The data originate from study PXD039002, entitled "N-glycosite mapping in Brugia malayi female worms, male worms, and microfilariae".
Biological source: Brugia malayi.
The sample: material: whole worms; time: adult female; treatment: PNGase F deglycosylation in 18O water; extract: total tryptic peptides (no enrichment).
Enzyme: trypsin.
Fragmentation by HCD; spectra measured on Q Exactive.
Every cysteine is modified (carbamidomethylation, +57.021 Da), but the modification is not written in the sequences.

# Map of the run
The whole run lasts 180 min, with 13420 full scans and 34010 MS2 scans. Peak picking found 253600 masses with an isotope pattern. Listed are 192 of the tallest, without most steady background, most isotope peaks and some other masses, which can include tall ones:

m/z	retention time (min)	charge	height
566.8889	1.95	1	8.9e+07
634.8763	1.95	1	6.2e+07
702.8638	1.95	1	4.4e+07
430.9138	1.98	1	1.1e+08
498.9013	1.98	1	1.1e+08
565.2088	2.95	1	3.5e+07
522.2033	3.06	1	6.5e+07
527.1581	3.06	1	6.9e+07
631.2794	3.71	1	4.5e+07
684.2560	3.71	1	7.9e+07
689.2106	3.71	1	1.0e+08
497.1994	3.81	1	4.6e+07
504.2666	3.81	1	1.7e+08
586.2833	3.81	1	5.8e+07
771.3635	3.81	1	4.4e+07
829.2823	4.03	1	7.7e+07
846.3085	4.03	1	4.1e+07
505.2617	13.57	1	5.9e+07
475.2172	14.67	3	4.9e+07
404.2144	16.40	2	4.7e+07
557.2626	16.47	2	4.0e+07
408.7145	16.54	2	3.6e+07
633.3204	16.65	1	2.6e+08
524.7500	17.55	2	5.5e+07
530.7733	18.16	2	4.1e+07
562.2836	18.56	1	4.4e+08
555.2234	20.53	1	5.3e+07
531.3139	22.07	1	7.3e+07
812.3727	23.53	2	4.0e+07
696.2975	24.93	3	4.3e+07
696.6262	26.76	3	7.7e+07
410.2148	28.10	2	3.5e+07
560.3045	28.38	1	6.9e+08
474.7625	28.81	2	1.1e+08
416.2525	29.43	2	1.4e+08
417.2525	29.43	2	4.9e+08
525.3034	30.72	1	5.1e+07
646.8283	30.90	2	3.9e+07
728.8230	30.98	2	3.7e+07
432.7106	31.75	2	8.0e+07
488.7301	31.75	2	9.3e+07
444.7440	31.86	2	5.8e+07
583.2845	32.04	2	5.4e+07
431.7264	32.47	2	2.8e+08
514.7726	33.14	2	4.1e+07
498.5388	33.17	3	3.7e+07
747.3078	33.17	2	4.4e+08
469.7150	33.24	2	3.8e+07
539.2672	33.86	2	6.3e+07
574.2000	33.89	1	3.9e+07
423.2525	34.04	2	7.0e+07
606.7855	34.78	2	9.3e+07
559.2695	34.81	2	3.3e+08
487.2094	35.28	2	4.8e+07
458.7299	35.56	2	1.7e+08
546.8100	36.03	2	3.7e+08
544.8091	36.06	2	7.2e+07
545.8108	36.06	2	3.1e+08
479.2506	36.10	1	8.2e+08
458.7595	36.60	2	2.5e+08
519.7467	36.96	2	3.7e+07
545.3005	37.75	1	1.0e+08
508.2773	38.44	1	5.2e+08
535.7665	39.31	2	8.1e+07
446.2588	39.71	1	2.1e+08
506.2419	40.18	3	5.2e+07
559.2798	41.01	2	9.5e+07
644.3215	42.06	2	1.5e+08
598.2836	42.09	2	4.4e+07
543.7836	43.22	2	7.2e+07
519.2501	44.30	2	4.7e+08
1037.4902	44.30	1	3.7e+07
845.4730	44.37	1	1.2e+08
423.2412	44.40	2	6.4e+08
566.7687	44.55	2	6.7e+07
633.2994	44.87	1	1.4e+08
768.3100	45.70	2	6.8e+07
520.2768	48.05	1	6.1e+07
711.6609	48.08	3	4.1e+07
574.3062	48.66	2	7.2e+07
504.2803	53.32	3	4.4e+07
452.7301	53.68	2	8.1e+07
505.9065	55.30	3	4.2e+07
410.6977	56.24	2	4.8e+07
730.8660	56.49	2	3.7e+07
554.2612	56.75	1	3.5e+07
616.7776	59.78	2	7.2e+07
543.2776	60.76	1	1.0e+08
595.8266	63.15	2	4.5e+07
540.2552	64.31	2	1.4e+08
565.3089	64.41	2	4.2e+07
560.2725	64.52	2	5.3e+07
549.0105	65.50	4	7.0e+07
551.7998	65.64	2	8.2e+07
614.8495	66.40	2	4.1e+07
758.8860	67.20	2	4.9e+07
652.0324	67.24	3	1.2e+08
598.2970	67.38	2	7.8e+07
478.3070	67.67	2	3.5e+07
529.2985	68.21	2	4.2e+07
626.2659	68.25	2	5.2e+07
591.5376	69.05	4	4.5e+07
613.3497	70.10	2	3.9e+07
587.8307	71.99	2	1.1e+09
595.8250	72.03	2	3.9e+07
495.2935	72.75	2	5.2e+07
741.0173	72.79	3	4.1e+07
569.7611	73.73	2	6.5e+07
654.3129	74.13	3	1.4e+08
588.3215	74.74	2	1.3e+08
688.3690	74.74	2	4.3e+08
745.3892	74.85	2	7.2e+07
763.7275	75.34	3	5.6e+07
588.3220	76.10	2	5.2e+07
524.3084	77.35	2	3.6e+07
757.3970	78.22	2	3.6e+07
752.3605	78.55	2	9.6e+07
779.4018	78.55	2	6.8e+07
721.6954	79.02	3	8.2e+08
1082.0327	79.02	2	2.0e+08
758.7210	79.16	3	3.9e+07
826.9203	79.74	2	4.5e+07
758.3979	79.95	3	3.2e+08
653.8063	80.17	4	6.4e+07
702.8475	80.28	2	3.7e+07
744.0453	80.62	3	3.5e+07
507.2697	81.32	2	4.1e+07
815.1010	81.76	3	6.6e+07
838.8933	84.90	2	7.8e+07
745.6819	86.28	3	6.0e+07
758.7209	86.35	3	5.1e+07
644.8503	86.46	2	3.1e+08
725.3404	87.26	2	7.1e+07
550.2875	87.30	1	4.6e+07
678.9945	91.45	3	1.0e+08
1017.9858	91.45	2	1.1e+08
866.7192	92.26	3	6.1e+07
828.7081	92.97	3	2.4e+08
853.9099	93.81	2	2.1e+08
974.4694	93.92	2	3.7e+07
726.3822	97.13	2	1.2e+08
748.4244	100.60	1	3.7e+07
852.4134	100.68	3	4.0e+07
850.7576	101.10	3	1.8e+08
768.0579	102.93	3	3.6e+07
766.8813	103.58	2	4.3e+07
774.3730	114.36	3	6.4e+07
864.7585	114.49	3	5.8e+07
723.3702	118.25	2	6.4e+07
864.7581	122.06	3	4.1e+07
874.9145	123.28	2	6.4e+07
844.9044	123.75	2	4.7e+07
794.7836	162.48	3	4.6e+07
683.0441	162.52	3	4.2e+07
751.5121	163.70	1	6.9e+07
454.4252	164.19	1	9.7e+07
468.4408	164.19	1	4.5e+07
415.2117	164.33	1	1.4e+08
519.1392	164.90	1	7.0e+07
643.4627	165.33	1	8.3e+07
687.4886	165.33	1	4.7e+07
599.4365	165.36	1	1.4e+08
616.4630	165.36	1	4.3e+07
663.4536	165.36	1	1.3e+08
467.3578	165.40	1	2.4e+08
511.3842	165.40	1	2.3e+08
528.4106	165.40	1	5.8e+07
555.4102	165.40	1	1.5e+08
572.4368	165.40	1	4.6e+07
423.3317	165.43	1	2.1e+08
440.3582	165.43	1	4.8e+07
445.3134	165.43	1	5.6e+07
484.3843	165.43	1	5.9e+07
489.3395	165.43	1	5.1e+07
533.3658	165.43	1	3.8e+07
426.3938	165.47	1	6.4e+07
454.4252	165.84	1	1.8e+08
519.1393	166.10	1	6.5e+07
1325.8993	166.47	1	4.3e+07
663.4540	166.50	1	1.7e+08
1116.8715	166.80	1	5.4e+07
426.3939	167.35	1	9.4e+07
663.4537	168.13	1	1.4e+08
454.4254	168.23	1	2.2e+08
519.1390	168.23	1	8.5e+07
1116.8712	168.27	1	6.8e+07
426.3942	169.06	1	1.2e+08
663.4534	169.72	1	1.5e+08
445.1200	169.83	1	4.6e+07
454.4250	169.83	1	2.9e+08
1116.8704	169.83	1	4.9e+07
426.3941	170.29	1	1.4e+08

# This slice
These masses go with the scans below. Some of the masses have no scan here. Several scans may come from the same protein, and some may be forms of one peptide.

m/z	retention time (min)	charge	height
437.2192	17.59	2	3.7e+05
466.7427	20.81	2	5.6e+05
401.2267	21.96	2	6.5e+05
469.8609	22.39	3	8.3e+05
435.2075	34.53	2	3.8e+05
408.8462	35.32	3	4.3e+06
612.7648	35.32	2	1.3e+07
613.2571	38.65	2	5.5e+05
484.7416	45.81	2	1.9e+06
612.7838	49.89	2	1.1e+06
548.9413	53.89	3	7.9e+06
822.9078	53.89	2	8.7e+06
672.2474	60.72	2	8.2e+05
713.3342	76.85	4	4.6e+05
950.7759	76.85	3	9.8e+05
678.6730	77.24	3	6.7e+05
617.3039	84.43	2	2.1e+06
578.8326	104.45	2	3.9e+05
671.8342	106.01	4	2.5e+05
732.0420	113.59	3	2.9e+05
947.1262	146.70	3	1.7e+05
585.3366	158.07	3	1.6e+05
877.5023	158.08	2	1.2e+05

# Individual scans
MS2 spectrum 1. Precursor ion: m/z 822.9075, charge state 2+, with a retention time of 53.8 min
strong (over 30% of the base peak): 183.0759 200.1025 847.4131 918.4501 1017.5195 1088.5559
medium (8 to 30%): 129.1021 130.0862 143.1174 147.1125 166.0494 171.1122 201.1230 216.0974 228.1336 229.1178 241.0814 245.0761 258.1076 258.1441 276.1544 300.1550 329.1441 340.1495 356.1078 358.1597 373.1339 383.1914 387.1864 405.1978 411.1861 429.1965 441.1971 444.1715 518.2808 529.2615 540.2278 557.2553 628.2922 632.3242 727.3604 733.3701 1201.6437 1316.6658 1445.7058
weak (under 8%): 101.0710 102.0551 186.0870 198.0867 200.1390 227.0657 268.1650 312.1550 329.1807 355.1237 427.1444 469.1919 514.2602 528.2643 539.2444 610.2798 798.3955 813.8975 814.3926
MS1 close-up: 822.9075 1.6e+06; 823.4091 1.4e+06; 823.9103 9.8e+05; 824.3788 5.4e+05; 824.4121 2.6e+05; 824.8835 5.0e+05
Fragment ions:
* 147.1125 = y1 +K
* 276.1544 = y2 +E
* 405.1978 = y3 +E
* 518.2808 = y4 +L
* 632.3242 = y5 +N
* 733.3701 = y6 +T
* 847.4131 = y7 +N
* 918.4501 = y8 +A
* 1017.5195 = y9 +V
* 1088.5559 = y10 +A
* 1201.6437 = y11 +L
* 1316.6658 = y12 +D
* 1445.7058 = y13 +E
* 200.1025 = b2 +AQ
* 329.1441 = b3 +E
* 444.1715 = b4 +D
* 557.2553 = b5 +L
* 628.2922 = b6 +A
* 727.3604 = b7 +V
* 798.3955 = b8 +A
* 129.1021 = y1-18
* 130.0862 = y1-17
* 258.1441 = y2-18
* 387.1864 = y3-18
* 183.0759 = b2-17
* 427.1444 = b4-17
* 539.2444 = b5-18
* 540.2278 = b5-17
* 610.2798 = b6-18
* 529.2615 = a5
* 813.8975 = p-18^2+
* 814.3926 = p-17^2+
* 143.1174 = int. AV-28
* 171.1122 = int. AV
* 186.0870 = int. AN
* 198.0867 = int. NT-18
* 200.1390 = int. NL-28
* 201.1230 = int. DL-28
* 216.0974 = int. NT
* 227.0657 = int. ED-18
* 228.1336 = int. NL
* 229.1178 = int. DL
* 245.0761 = int. ED
* 258.1076 = int. QE
* 300.1550 = int. DLA
* 329.1807 = int. TNL
* 340.1495 = int. EDL-18
* 355.1237 = int. QED-18
* 358.1597 = int. EDL
* 373.1339 = int. QED
* 429.1965 = int. EDLA
* 101.0710 = Q immonium
* 102.0551 = E immonium
Best hit: AQEDLAVANTNLEEK
Confidence: confident, 99%
Source protein: Tropomyosin, putative (Bm1_01235, A8NF40)

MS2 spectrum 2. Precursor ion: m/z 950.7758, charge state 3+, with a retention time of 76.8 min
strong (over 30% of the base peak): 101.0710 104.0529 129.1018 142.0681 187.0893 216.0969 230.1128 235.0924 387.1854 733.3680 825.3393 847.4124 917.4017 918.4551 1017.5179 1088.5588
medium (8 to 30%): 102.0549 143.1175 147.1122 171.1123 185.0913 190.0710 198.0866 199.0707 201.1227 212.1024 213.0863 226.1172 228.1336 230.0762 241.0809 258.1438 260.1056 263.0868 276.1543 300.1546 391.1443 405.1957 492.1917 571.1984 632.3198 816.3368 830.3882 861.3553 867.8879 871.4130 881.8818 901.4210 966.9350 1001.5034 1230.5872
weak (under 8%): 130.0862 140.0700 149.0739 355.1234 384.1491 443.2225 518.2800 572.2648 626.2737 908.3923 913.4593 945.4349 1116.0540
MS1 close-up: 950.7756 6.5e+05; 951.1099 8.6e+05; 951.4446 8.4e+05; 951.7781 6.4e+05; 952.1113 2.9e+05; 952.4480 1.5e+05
Against scan 1, this peptide measures about 1205.51 Da heavier. Shared peaks include that scan's y3, y4, y5, y6, y7, y8, y9 and y10.
Fragment ions:
* 147.1122 = y1 +K
* 276.1543 = y2 +E
* 405.1957 = y3 +E
* 518.2800 = y4 +L
* 632.3198 = y5 +N
* 733.3680 = y6 +T
* 847.4124 = y7 +N
* 918.4551 = y8 +A
* 1017.5179 = y9 +V
* 1088.5588 = y10 +A
* 1230.5872 = y22^2+
* 263.0868 = b2 +MM
* 391.1443 = b3 +Q
* 492.1917 = b4 +T
* 825.3393 = b14^2+
* 881.8818 = b15^2+ +L
* 917.4017 = b16^2+ +A
* 966.9350 = b17^2+ +V
* 129.1018 = y1-18
* 130.0862 = y1-17
* 258.1438 = y2-18
* 387.1854 = y3-18
* 830.3882 = y7-17
* 901.4210 = y8-17
* 816.3368 = b14-18^2+
* 908.3923 = b16-18^2+
* 235.0924 = a2
* 143.1175 = int. AV-28
* 171.1123 = int. AV
* 198.0866 = int. NT-18
* 212.1024 = int. QT-18
* 216.0969 = int. NT
* 228.1336 = int. NL
* 230.0762 = int. ND
* 230.1128 = int. QT
* 260.1056 = int. MQ
* 300.1546 = int. DLA
* 443.2225 = int. DKAQ
* 101.0710 = Q immonium
* 102.0549 = E immonium
* 104.0529 = M immonium
Best hit: MMQTENDLDKAQEDLAVANTNLEEK
Confidence: confident, 99%
Source protein: Tropomyosin, putative (Bm1_01235, A8NF40)

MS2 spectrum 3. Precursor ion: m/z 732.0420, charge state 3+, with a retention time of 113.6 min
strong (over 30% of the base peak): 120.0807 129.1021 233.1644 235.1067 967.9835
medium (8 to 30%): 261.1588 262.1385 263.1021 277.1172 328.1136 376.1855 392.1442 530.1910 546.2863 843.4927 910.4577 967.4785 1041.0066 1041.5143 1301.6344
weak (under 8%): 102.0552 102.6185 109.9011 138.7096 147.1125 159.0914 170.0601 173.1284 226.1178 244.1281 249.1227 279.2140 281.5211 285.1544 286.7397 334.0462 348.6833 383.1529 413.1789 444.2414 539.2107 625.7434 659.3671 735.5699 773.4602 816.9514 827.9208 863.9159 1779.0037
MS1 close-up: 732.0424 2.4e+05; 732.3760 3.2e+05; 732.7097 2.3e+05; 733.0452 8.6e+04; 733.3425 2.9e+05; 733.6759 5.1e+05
Fragment ions:
* 147.1125 = y1 +K
* 262.1385 = y2 +D
* 546.2863 = y5 +NGL
* 659.3671 = y6 +I
* 843.4927 = y8 +AL
* 1301.6344 = y12
* 967.4785 = y17^2+
* 1041.0066 = y18^2+ +F
* 261.1588 = b2 +IF
* 376.1855 = b3 +D
* 129.1021 = y1-18
* 244.1281 = y2-18
* 827.9208 = y15-17^2+
* 233.1644 = a2
* 235.1067 = int. FD-28
* 249.1227 = int. FE-28
* 263.1021 = int. FD
* 277.1172 = int. FE
* 285.1544 = int. ING
* 328.1136 = int. PDD
* 392.1442 = int. DFE
* 530.1910 = int. PDDMA
* 539.2107 = int. FDFE
* 102.0552 = E immonium
* 120.0807 = F immonium
* 967.9835 = y17^2+ M+1
* 1041.5143 = y18^2+ M+1
Best hit: IFDFELKPDDMALINGLDK
Confidence: confident, 99%
Source protein: Bm6484 (Bm6484, A0A0I9N5J6)

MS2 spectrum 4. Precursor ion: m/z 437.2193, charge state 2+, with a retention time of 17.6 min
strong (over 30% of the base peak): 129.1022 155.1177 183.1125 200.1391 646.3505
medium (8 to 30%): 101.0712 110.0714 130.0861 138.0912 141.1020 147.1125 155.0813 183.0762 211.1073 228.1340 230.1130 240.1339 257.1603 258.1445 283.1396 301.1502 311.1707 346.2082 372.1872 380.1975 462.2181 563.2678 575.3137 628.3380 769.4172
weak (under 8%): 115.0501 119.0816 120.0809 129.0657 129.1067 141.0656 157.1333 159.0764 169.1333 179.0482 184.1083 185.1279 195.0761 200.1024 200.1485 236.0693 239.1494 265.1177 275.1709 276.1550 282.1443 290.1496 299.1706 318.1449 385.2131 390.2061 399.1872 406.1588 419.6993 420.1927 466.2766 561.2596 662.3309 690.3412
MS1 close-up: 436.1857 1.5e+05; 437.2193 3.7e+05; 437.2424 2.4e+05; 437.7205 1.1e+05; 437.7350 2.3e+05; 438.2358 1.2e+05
Fragment ions:
* 147.1125 = y1 +K
* 276.1550 = y2 +E
* 462.2181 = y4 +GE
* 563.2678 = y5 +T
* 662.3309 = y6 +V
* 380.1975 = y7^2+ +P
* 311.1707 = b3 +NPV
* 129.1022 = y1-18
* 130.0861 = y1-17
* 258.1445 = y2-18
* 195.0761 = b2-17
* 184.1083 = a2
Best hit: NPVTGEEK
Confidence: confident, 99%
Source protein: Eukaryotic peptide chain release factor subunit 1 (bma-erfa-1, A0A0H5S7Z1)
Probably mixed in: NLATQAQK/2 at m/z 437.24, with b2 228.1340, y2 275.1709, b3 299.1706, y3 346.2082, y5 575.3137, y6 646.3505

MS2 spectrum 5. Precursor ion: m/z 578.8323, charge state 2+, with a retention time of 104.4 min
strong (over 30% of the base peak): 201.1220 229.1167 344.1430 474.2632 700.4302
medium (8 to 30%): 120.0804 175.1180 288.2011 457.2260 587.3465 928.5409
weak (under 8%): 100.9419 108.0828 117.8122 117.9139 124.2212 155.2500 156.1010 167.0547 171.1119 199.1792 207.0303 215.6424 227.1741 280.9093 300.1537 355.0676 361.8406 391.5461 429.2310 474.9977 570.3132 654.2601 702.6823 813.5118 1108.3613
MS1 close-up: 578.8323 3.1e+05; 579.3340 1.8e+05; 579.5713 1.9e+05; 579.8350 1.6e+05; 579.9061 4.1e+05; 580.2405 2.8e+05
Fragment ions:
* 175.1180 = y1 +R
* 288.2011 = y2 +L
* 474.2632 = y4 +GE
* 587.3465 = y5 +L
* 700.4302 = y6 +I
* 813.5118 = y7 +I
* 928.5409 = y8 +D
* 229.1167 = b2 +DI
* 344.1430 = b3 +D
* 457.2260 = b4 +I
* 570.3132 = b5 +I
* 201.1220 = a2
* 429.2310 = a4
* 171.1119 = int. LG
* 199.1792 = int. II-28
* 227.1741 = int. II
* 300.1537 = int. LGE
Best hit: DIDIILGELR
Confidence: confident, 99%
Source protein: Bm6484 (Bm6484, A0A0I9N5J6)

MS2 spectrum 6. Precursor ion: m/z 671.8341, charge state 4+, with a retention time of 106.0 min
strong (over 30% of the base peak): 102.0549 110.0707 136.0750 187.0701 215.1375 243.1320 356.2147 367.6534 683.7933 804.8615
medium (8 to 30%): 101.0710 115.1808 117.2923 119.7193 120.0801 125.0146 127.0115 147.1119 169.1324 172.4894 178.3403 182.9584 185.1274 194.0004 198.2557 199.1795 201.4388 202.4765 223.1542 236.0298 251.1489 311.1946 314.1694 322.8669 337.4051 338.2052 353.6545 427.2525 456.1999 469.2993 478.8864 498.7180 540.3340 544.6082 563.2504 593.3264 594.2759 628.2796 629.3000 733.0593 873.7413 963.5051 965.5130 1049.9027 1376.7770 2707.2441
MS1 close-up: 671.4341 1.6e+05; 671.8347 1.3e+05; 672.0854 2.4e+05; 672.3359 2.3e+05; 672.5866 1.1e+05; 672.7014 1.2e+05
Fragment ions:
* 147.1119 = y1 +K
* 593.3264 = y5
* 963.5051 = y9
* 251.1489 = b2 +HI
* 367.6534 = b6^2+
* 498.7180 = b8^2+ +VY
* 683.7933 = b11^2+ +QNQ
* 456.1999 = b11^3+
* 804.8615 = b13^2+ +IE
* 223.1542 = a2
* 314.1694 = int. EAL
* 338.2052 = int. IEL-18
* 356.2147 = int. IEL
* 101.0710 = Q immonium
* 102.0549 = E immonium
* 110.0707 = H immonium
* 120.0801 = F immonium
* 136.0750 = Y immonium
Best hit: HIDCAHVYQNQIELGEALAEVFK
Confidence: probable, 90%
Source protein: Bm6484 (Bm6484, A0A0I9N5J6)

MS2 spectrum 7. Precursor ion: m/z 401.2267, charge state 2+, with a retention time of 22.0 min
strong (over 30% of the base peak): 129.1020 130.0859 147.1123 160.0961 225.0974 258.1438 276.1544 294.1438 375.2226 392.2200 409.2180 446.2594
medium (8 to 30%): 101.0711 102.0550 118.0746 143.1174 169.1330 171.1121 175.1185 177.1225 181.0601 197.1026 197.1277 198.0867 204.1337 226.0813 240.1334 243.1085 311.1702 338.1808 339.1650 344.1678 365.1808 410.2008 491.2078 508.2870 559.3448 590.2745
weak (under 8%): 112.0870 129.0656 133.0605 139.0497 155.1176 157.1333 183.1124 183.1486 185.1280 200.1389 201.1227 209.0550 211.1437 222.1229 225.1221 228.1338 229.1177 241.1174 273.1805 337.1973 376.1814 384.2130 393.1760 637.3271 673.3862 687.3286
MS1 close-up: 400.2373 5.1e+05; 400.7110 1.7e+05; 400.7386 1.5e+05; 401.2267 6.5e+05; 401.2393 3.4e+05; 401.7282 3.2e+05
Fragment ions:
* 147.1123 = y1 +K
* 276.1544 = y2 +E
* 375.2226 = y3 +V
* 446.2594 = y4 +A
* 559.3448 = y5 +I
* 673.3862 = y6 +N
* 337.1973 = y6^2+
* 243.1085 = b2 +QN
* 129.1020 = y1-18
* 130.0859 = y1-17
* 258.1438 = y2-18
* 225.0974 = b2-18
* 226.0813 = b2-17
* 338.1808 = b3-18
* 339.1650 = b3-17
* 409.2180 = b4-18
* 410.2008 = b4-17
* 508.2870 = b5-18
* 637.3271 = b6-18
* 101.0711 = a1
* 392.2200 = p-18^2+
* 143.1174 = int. AV-28
* 157.1333 = int. IA-28
* 171.1121 = int. AV
* 185.1280 = int. IA
* 200.1389 = int. NI-28
* 201.1227 = int. VE-28
* 228.1338 = int. NI
* 229.1177 = int. VE
* 102.0550 = E immonium
Best hit: QNIAVEK
Confidence: confident, 99%
Source protein: Trypsin inhibitor, putative (Bm4303, A0A4E9F9C1)

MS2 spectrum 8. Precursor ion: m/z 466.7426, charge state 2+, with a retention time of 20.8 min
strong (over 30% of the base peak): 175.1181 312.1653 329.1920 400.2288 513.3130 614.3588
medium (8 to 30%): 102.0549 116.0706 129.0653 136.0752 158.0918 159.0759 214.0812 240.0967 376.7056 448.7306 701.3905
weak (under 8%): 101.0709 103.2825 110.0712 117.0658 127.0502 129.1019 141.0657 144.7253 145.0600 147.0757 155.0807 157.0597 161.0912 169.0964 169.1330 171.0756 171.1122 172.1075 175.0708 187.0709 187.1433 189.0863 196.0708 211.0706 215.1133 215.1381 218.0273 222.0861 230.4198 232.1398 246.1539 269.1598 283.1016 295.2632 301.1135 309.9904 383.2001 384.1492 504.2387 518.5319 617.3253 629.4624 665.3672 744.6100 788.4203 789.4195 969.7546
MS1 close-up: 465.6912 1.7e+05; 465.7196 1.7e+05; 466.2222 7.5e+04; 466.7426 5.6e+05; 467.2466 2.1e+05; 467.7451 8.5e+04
Fragment ions:
* 175.1181 = y1 +R
* 232.1398 = y2 +G
* 329.1920 = y3 +P
* 400.2288 = y4 +A
* 513.3130 = y5 +L
* 614.3588 = y6 +T
* 701.3905 = y7 +S
* 788.4203 = y8 +S
* 145.0600 = b2 +GS
* 158.0918 = y1-17
* 215.1133 = y2-17
* 312.1653 = y3-17
* 383.2001 = y4-17
* 127.0502 = b2-18
* 214.0812 = b3-18
* 301.1135 = b4-18
* 117.0658 = a2
* 147.0757 = int. SS-28
* 155.0807 = int. PG
* 157.0597 = int. SS-18
* 161.0912 = int. ST-28
* 169.0964 = int. AP
* 171.0756 = int. ST-18
* 175.0708 = int. SS
* 187.1433 = int. TL-28
* 189.0863 = int. ST
* 215.1381 = int. TL
Best hit: GSSSTLAPGR
Confidence: confident, 99%
Source protein: Trypsin inhibitor, putative (Bm4303, A0A4E9F9C1)

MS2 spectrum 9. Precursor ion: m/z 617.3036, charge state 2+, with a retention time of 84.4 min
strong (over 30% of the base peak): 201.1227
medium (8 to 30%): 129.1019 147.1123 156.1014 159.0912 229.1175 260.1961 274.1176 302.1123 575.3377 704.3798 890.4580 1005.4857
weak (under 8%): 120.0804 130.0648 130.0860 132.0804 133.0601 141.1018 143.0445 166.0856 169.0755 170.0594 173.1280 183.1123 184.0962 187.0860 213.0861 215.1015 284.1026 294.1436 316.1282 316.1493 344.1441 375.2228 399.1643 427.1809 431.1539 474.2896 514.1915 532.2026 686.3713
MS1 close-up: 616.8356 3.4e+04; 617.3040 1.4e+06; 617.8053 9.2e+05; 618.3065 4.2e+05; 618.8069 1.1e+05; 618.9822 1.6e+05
Fragment ions:
* 147.1123 = y1 +K
* 260.1961 = y2 +L
* 375.2228 = y3 +D
* 474.2896 = y4 +V
* 575.3377 = y5 +T
* 704.3798 = y6 +E
* 890.4580 = y7 +W
* 1005.4857 = y8 +D
* 229.1175 = b2 +DI
* 344.1441 = b3 +D
* 129.1019 = y1-18
* 130.0860 = y1-17
* 686.3713 = y6-18
* 201.1227 = a2
* 316.1493 = a3
* 215.1015 = int. VD
* 274.1176 = int. DW-28
* 302.1123 = int. DW
* 316.1282 = int. WE
* 431.1539 = int. DWE
* 532.2026 = int. DWET
* 159.0912 = W immonium
Best hit: DIDWETVDLK
Confidence: confident, 99%
Source protein: Mesencephalic astrocyte-derived neurotrophic factor homolog (bma-manf-1, A0A0H5SHT3)

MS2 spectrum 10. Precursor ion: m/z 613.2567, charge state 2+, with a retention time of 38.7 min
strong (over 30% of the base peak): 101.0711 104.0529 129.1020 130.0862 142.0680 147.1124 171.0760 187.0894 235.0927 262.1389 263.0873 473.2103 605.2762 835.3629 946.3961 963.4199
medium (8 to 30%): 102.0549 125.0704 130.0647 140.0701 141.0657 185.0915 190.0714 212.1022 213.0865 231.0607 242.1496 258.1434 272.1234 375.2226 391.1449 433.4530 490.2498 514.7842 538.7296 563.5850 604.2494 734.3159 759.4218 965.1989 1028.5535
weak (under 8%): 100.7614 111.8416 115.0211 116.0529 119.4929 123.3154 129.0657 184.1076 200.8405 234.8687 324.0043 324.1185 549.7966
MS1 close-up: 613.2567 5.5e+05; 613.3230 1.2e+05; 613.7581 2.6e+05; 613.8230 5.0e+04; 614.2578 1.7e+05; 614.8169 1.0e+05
Against scan 2, the neutral mass is about 1624.81 Da lighter. The peaks in common include that scan's b2, b3 and y1.
Fragment ions:
* 147.1124 = y1 +K
* 262.1389 = y2 +D
* 375.2226 = y3 +L
* 490.2498 = y4 +D
* 605.2762 = y5 +N(+0.98)
* 734.3159 = y6 +E
* 835.3629 = y7 +T
* 963.4199 = y8 +Q
* 263.0873 = b2 +MM
* 391.1449 = b3 +Q
* 129.1020 = y1-18
* 130.0862 = y1-17
* 946.3961 = y8-17
* 473.2103 = y8-18^2+
* 538.7296 = y9-18^2+
* 235.0927 = a2
* 604.2494 = p-18^2+
* 231.0607 = int. N(+0.98)D
* 101.0711 = Q immonium
* 102.0549 = E immonium
* 104.0529 = M immonium
Best hit: MMQTEN(+0.98)DLDK
Confidence: confident, 99%
Source protein: Tropomyosin, putative (Bm1_01235, A8NF40)

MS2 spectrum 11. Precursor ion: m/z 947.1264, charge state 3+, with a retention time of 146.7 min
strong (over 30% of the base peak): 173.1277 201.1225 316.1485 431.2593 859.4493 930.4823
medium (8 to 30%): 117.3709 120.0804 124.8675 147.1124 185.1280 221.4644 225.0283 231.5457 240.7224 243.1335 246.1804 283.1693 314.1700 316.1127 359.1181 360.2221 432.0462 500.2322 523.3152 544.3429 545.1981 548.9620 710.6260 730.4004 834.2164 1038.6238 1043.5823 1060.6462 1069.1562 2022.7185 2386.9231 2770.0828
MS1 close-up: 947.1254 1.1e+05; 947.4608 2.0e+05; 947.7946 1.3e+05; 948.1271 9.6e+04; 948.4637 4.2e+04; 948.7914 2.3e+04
Fragment ions:
* 147.1124 = y1 +K
* 246.1804 = y2 +V
* 360.2221 = y3 +N
* 431.2593 = y4 +A
* 544.3429 = y5 +L
* 730.4004 = y7 +DA
* 859.4493 = y8 +E
* 930.4823 = y9 +A
* 201.1225 = b2 +TV
* 316.1485 = b3 +D
* 173.1277 = a2
* 185.1280 = int. AI
* 243.1335 = int. IE
* 314.1700 = int. AIE
* 316.1127 = int. AED
* 359.1181 = int. GGEN(+0.98)
* 120.0804 = F immonium
Best hit: TVDISYGGEN(+0.98)GFNQAIELAEDALANVK
Confidence: likely, 70%
Next best: TVDISYGGENGFN(+0.98)QAIELAEDALANVK (unlikely, 15%)
Source protein: Eukaryotic peptide chain release factor subunit 1 (bma-erfa-1, A0A0H5S7Z1)

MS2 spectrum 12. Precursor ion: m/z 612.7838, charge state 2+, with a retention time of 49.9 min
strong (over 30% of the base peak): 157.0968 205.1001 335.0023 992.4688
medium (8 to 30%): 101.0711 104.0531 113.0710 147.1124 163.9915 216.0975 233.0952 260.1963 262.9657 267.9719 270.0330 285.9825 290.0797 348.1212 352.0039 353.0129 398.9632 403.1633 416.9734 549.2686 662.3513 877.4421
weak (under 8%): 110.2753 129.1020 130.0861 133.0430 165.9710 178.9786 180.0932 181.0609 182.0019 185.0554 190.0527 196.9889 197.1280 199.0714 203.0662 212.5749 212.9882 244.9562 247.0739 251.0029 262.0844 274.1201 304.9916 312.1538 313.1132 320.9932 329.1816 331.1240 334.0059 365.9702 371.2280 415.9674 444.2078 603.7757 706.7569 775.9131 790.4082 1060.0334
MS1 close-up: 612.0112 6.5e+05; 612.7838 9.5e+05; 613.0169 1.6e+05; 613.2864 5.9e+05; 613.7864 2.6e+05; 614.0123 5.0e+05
Fragment ions:
* 147.1124 = y1 +K
* 260.1963 = y2 +L
* 549.2686 = y4 +CE
* 662.3513 = y5 +I
* 790.4082 = y6 +Q
* 877.4421 = y7 +S
* 992.4688 = y8 +D
* 233.0952 = b2 +TM
* 348.1212 = b3 +D
* 129.1020 = y1-18
* 130.0861 = y1-17
* 371.2280 = y3-18
* 205.1001 = a2
* 603.7757 = p-18^2+
* 313.1132 = int. DSQ-18
* 329.1816 = int. SQI
* 331.1240 = int. DSQ
* 403.1633 = int. ICE
* 444.2078 = int. DSQI
* 101.0711 = Q immonium
* 104.0531 = M immonium
* 133.0430 = C(cam) immonium
Best hit: TMDSQICELK
Confidence: confident, 99%
Source protein: Mesencephalic astrocyte-derived neurotrophic factor homolog (bma-manf-1, A0A0H5SHT3)

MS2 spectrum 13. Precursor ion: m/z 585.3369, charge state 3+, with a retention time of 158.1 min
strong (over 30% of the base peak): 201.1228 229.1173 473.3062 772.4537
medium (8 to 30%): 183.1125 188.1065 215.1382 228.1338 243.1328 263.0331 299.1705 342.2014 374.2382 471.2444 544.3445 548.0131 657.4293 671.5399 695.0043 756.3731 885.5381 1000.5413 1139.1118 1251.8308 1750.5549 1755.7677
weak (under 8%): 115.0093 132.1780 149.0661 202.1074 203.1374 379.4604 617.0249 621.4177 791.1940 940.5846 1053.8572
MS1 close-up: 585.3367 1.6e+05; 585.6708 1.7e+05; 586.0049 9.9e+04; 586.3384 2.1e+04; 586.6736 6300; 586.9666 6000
Fragment ions:
* 374.2382 = y4
* 473.3062 = y5 +V
* 544.3445 = y6 +A
* 657.4293 = y7 +L
* 772.4537 = y8 +D
* 885.5381 = y9 +L
* 229.1173 = b2 +DL
* 342.2014 = b3 +L
* 471.2444 = b4 +E
* 756.3731 = b7 +VAD
* 201.1228 = a2
* 215.1382 = int. LE-28
* 228.1338 = int. AVG
* 243.1328 = int. LE
* 299.1705 = int. AVGA
Best hit: DLLEVADILDLAVGAVK
Confidence: confident, 99%
Source protein: GrpE protein homolog (Bm2566, A0A0H5S2D7)

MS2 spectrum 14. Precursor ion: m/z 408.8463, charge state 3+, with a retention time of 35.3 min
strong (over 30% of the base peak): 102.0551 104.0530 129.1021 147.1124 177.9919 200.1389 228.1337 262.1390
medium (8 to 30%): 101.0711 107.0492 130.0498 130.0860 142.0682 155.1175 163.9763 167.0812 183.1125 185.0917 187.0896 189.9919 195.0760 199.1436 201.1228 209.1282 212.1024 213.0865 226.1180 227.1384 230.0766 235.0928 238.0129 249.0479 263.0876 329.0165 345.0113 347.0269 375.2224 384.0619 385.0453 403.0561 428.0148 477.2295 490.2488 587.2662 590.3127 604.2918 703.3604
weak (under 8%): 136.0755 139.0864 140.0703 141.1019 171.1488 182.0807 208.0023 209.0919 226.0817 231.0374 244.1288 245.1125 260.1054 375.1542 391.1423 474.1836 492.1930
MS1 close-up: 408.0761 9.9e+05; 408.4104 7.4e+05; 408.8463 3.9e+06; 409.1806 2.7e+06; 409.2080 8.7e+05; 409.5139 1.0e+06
Against scan 10, the neutral mass is about 0.98 Da lighter. Recurring here: that scan's b2, b3, y1, y2, y3 and y4. Moved by the same mass: scan 10's y5 to 604.2918.
Fragment ions:
* 147.1124 = y1 +K
* 262.1390 = y2 +D
* 375.2224 = y3 +L
* 490.2488 = y4 +D
* 604.2918 = y5 +N
* 263.0876 = b2 +MM
* 391.1423 = b3 +Q
* 492.1930 = b4 +T
* 129.1021 = y1-18
* 130.0860 = y1-17
* 244.1288 = y2-18
* 245.1125 = y2-17
* 587.2662 = y5-17
* 474.1836 = b4-18
* 235.0928 = a2
* 101.0711 = Q immonium
* 102.0551 = E immonium
* 104.0530 = M immonium
Best hit: MMQTENDLDK
Confidence: confident, 99%
Source protein: Tropomyosin, putative (Bm1_01235, A8NF40)

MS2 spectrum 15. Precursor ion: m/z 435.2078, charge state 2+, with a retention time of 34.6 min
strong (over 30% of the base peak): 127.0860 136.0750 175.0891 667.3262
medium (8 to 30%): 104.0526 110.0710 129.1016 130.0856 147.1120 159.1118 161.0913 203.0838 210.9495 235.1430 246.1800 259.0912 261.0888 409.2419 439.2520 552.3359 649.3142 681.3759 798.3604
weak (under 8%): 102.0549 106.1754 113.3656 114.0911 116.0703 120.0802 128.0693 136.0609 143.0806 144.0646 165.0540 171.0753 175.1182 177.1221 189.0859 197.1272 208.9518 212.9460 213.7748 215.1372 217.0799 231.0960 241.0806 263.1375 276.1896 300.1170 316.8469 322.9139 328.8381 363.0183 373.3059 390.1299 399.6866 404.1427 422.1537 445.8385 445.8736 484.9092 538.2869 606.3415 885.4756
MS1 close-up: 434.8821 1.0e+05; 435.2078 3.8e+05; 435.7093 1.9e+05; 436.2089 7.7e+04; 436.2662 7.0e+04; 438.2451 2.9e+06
Fragment ions:
* 147.1120 = y1 +K
* 246.1800 = y2 +V
* 409.2419 = y3 +Y
* 538.2869 = y4 +E
* 667.3262 = y5 +E
* 798.3604 = y6 +M
* 399.6866 = y6^2+
* 203.0838 = b2 +AM
* 129.1016 = y1-18
* 130.0856 = y1-17
* 649.3142 = y5-18
* 175.0891 = a2
* 231.0960 = int. EE-28
* 235.1430 = int. YV-28
* 241.0806 = int. EE-18
* 259.0912 = int. EE
* 261.0888 = int. ME
* 263.1375 = int. YV
* 390.1299 = int. MEE
* 404.1427 = int. EEY-18
* 422.1537 = int. EEY
* 102.0549 = E immonium
* 104.0526 = M immonium
* 136.0750 = Y immonium
Best hit: AMEEYVK
Confidence: confident, 99%
Source protein: Bm6484 (Bm6484, A0A0I9N5J6)

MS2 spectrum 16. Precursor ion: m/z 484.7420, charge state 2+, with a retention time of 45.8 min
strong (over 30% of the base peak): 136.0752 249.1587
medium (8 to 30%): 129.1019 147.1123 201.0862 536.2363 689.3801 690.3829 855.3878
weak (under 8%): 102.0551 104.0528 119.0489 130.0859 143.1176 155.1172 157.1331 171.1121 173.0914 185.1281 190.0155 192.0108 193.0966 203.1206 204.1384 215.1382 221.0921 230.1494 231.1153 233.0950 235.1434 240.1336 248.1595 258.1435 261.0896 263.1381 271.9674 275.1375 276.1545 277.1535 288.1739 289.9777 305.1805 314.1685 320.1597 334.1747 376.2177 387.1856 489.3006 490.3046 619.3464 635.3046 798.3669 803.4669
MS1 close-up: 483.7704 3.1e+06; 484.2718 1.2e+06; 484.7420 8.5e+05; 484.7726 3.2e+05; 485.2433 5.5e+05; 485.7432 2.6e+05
Fragment ions:
* 147.1123 = y1 +K
* 276.1545 = y2 +E
* 536.2363 = y4 +ME
* 635.3046 = y5 +V
* 798.3669 = y6 +Y
* 855.3878 = y7 +G
* 171.1121 = b2 +LG
* 334.1747 = b3 +Y
* 129.1019 = y1-18
* 130.0859 = y1-17
* 258.1435 = y2-18
* 387.1856 = y3-18
* 143.1176 = a2
* 193.0966 = int. GY-28
* 203.1206 = int. VM-28
* 221.0921 = int. GY
* 231.1153 = int. VM
* 233.0950 = int. ME-28
* 235.1434 = int. YV-28
* 261.0896 = int. ME
* 263.1381 = int. YV
* 320.1597 = int. GYV
* 102.0551 = E immonium
* 104.0528 = M immonium
* 136.0752 = Y immonium
Best hit: LGYVMEEK
Confidence: confident, 99%
Source protein: Trypsin inhibitor, putative (Bm4303, A0A4E9F9C1)
Probably mixed in: YIAELAGTK/2 at m/z 483.27, with y2 248.1595, b2 277.1535, y3 305.1805, y4 376.2177, y5 489.3006, y7 689.3801

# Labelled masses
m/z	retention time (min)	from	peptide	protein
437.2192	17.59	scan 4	NPVTGEEK	bma-erfa-1
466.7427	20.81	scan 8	GSSSTLAPGR	Trypsin inhibitor, putative (A0A4E9F9C1)
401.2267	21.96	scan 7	QNIAVEK	Trypsin inhibitor, putative (A0A4E9F9C1)
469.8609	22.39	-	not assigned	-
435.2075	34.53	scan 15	AMEEYVK	Bm6484 (A0A0I9N5J6)
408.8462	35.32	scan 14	MMQTENDLDK	Tropomyosin, putative (A8NF40)
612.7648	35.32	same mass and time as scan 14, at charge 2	MMQTENDLDK	Tropomyosin, putative (A8NF40)
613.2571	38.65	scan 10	MMQTEN(+0.98)DLDK	Tropomyosin, putative (A8NF40)
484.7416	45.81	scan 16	LGYVMEEK	Trypsin inhibitor, putative (A0A4E9F9C1)
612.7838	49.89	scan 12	TMDSQICELK	bma-manf-1
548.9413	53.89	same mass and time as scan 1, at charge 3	AQEDLAVANTNLEEK	Tropomyosin, putative (A8NF40)
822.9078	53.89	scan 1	AQEDLAVANTNLEEK	Tropomyosin, putative (A8NF40)
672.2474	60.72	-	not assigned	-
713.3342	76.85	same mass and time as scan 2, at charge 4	MMQTENDLDKAQEDLAVANTNLEEK	Tropomyosin, putative (A8NF40)
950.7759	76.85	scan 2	MMQTENDLDKAQEDLAVANTNLEEK	Tropomyosin, putative (A8NF40)
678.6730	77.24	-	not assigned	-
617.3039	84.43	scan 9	DIDWETVDLK	bma-manf-1
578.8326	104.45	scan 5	DIDIILGELR	Bm6484 (A0A0I9N5J6)
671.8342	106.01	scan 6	HIDCAHVYQNQIELGEALAEVFK	Bm6484 (A0A0I9N5J6)
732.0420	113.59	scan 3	IFDFELKPDDMALINGLDK	Bm6484 (A0A0I9N5J6)
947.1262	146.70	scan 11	TVDISYGGEN(+0.98)GFNQAIELAEDALANVK (uncertain)	bma-erfa-1
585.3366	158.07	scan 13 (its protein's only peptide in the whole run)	DLLEVADILDLAVGAVK	GrpE protein homolog (A0A0H5S2D7) (rests on one peptide)
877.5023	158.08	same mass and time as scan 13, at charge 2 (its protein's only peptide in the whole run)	DLLEVADILDLAVGAVK	GrpE protein homolog (A0A0H5S2D7) (rests on one peptide)

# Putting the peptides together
- Scans 1, 2, 10 and 14: 3 peptides of Tropomyosin, putative (Bm1_01235, A8NF40). These scans cover residues 35-59 of its 71 residues.
- Scans 3, 5, 6 and 15: 4 peptides of Bm6484 (Bm6484, A0A0I9N5J6). These scans cover residues 42-64, 92-101, 145-151 and 275-293 of its 315 residues.
- Scans 4 and 11: 2 peptides of Eukaryotic peptide chain release factor subunit 1 (bma-erfa-1, A0A0H5S7Z1). These scans cover residues 257-283 and 339-346 of its 440 residues.
- Scans 7, 8 and 16: 3 peptides of Trypsin inhibitor, putative (Bm4303, A0A4E9F9C1). These scans cover residues 39-45, 257-264 and 346-355 of its 477 residues.
- Scans 9 and 12: 2 peptides of Mesencephalic astrocyte-derived neurotrophic factor homolog (bma-manf-1, A0A0H5SHT3). These scans cover residues 125-134 and 138-147 of its 190 residues.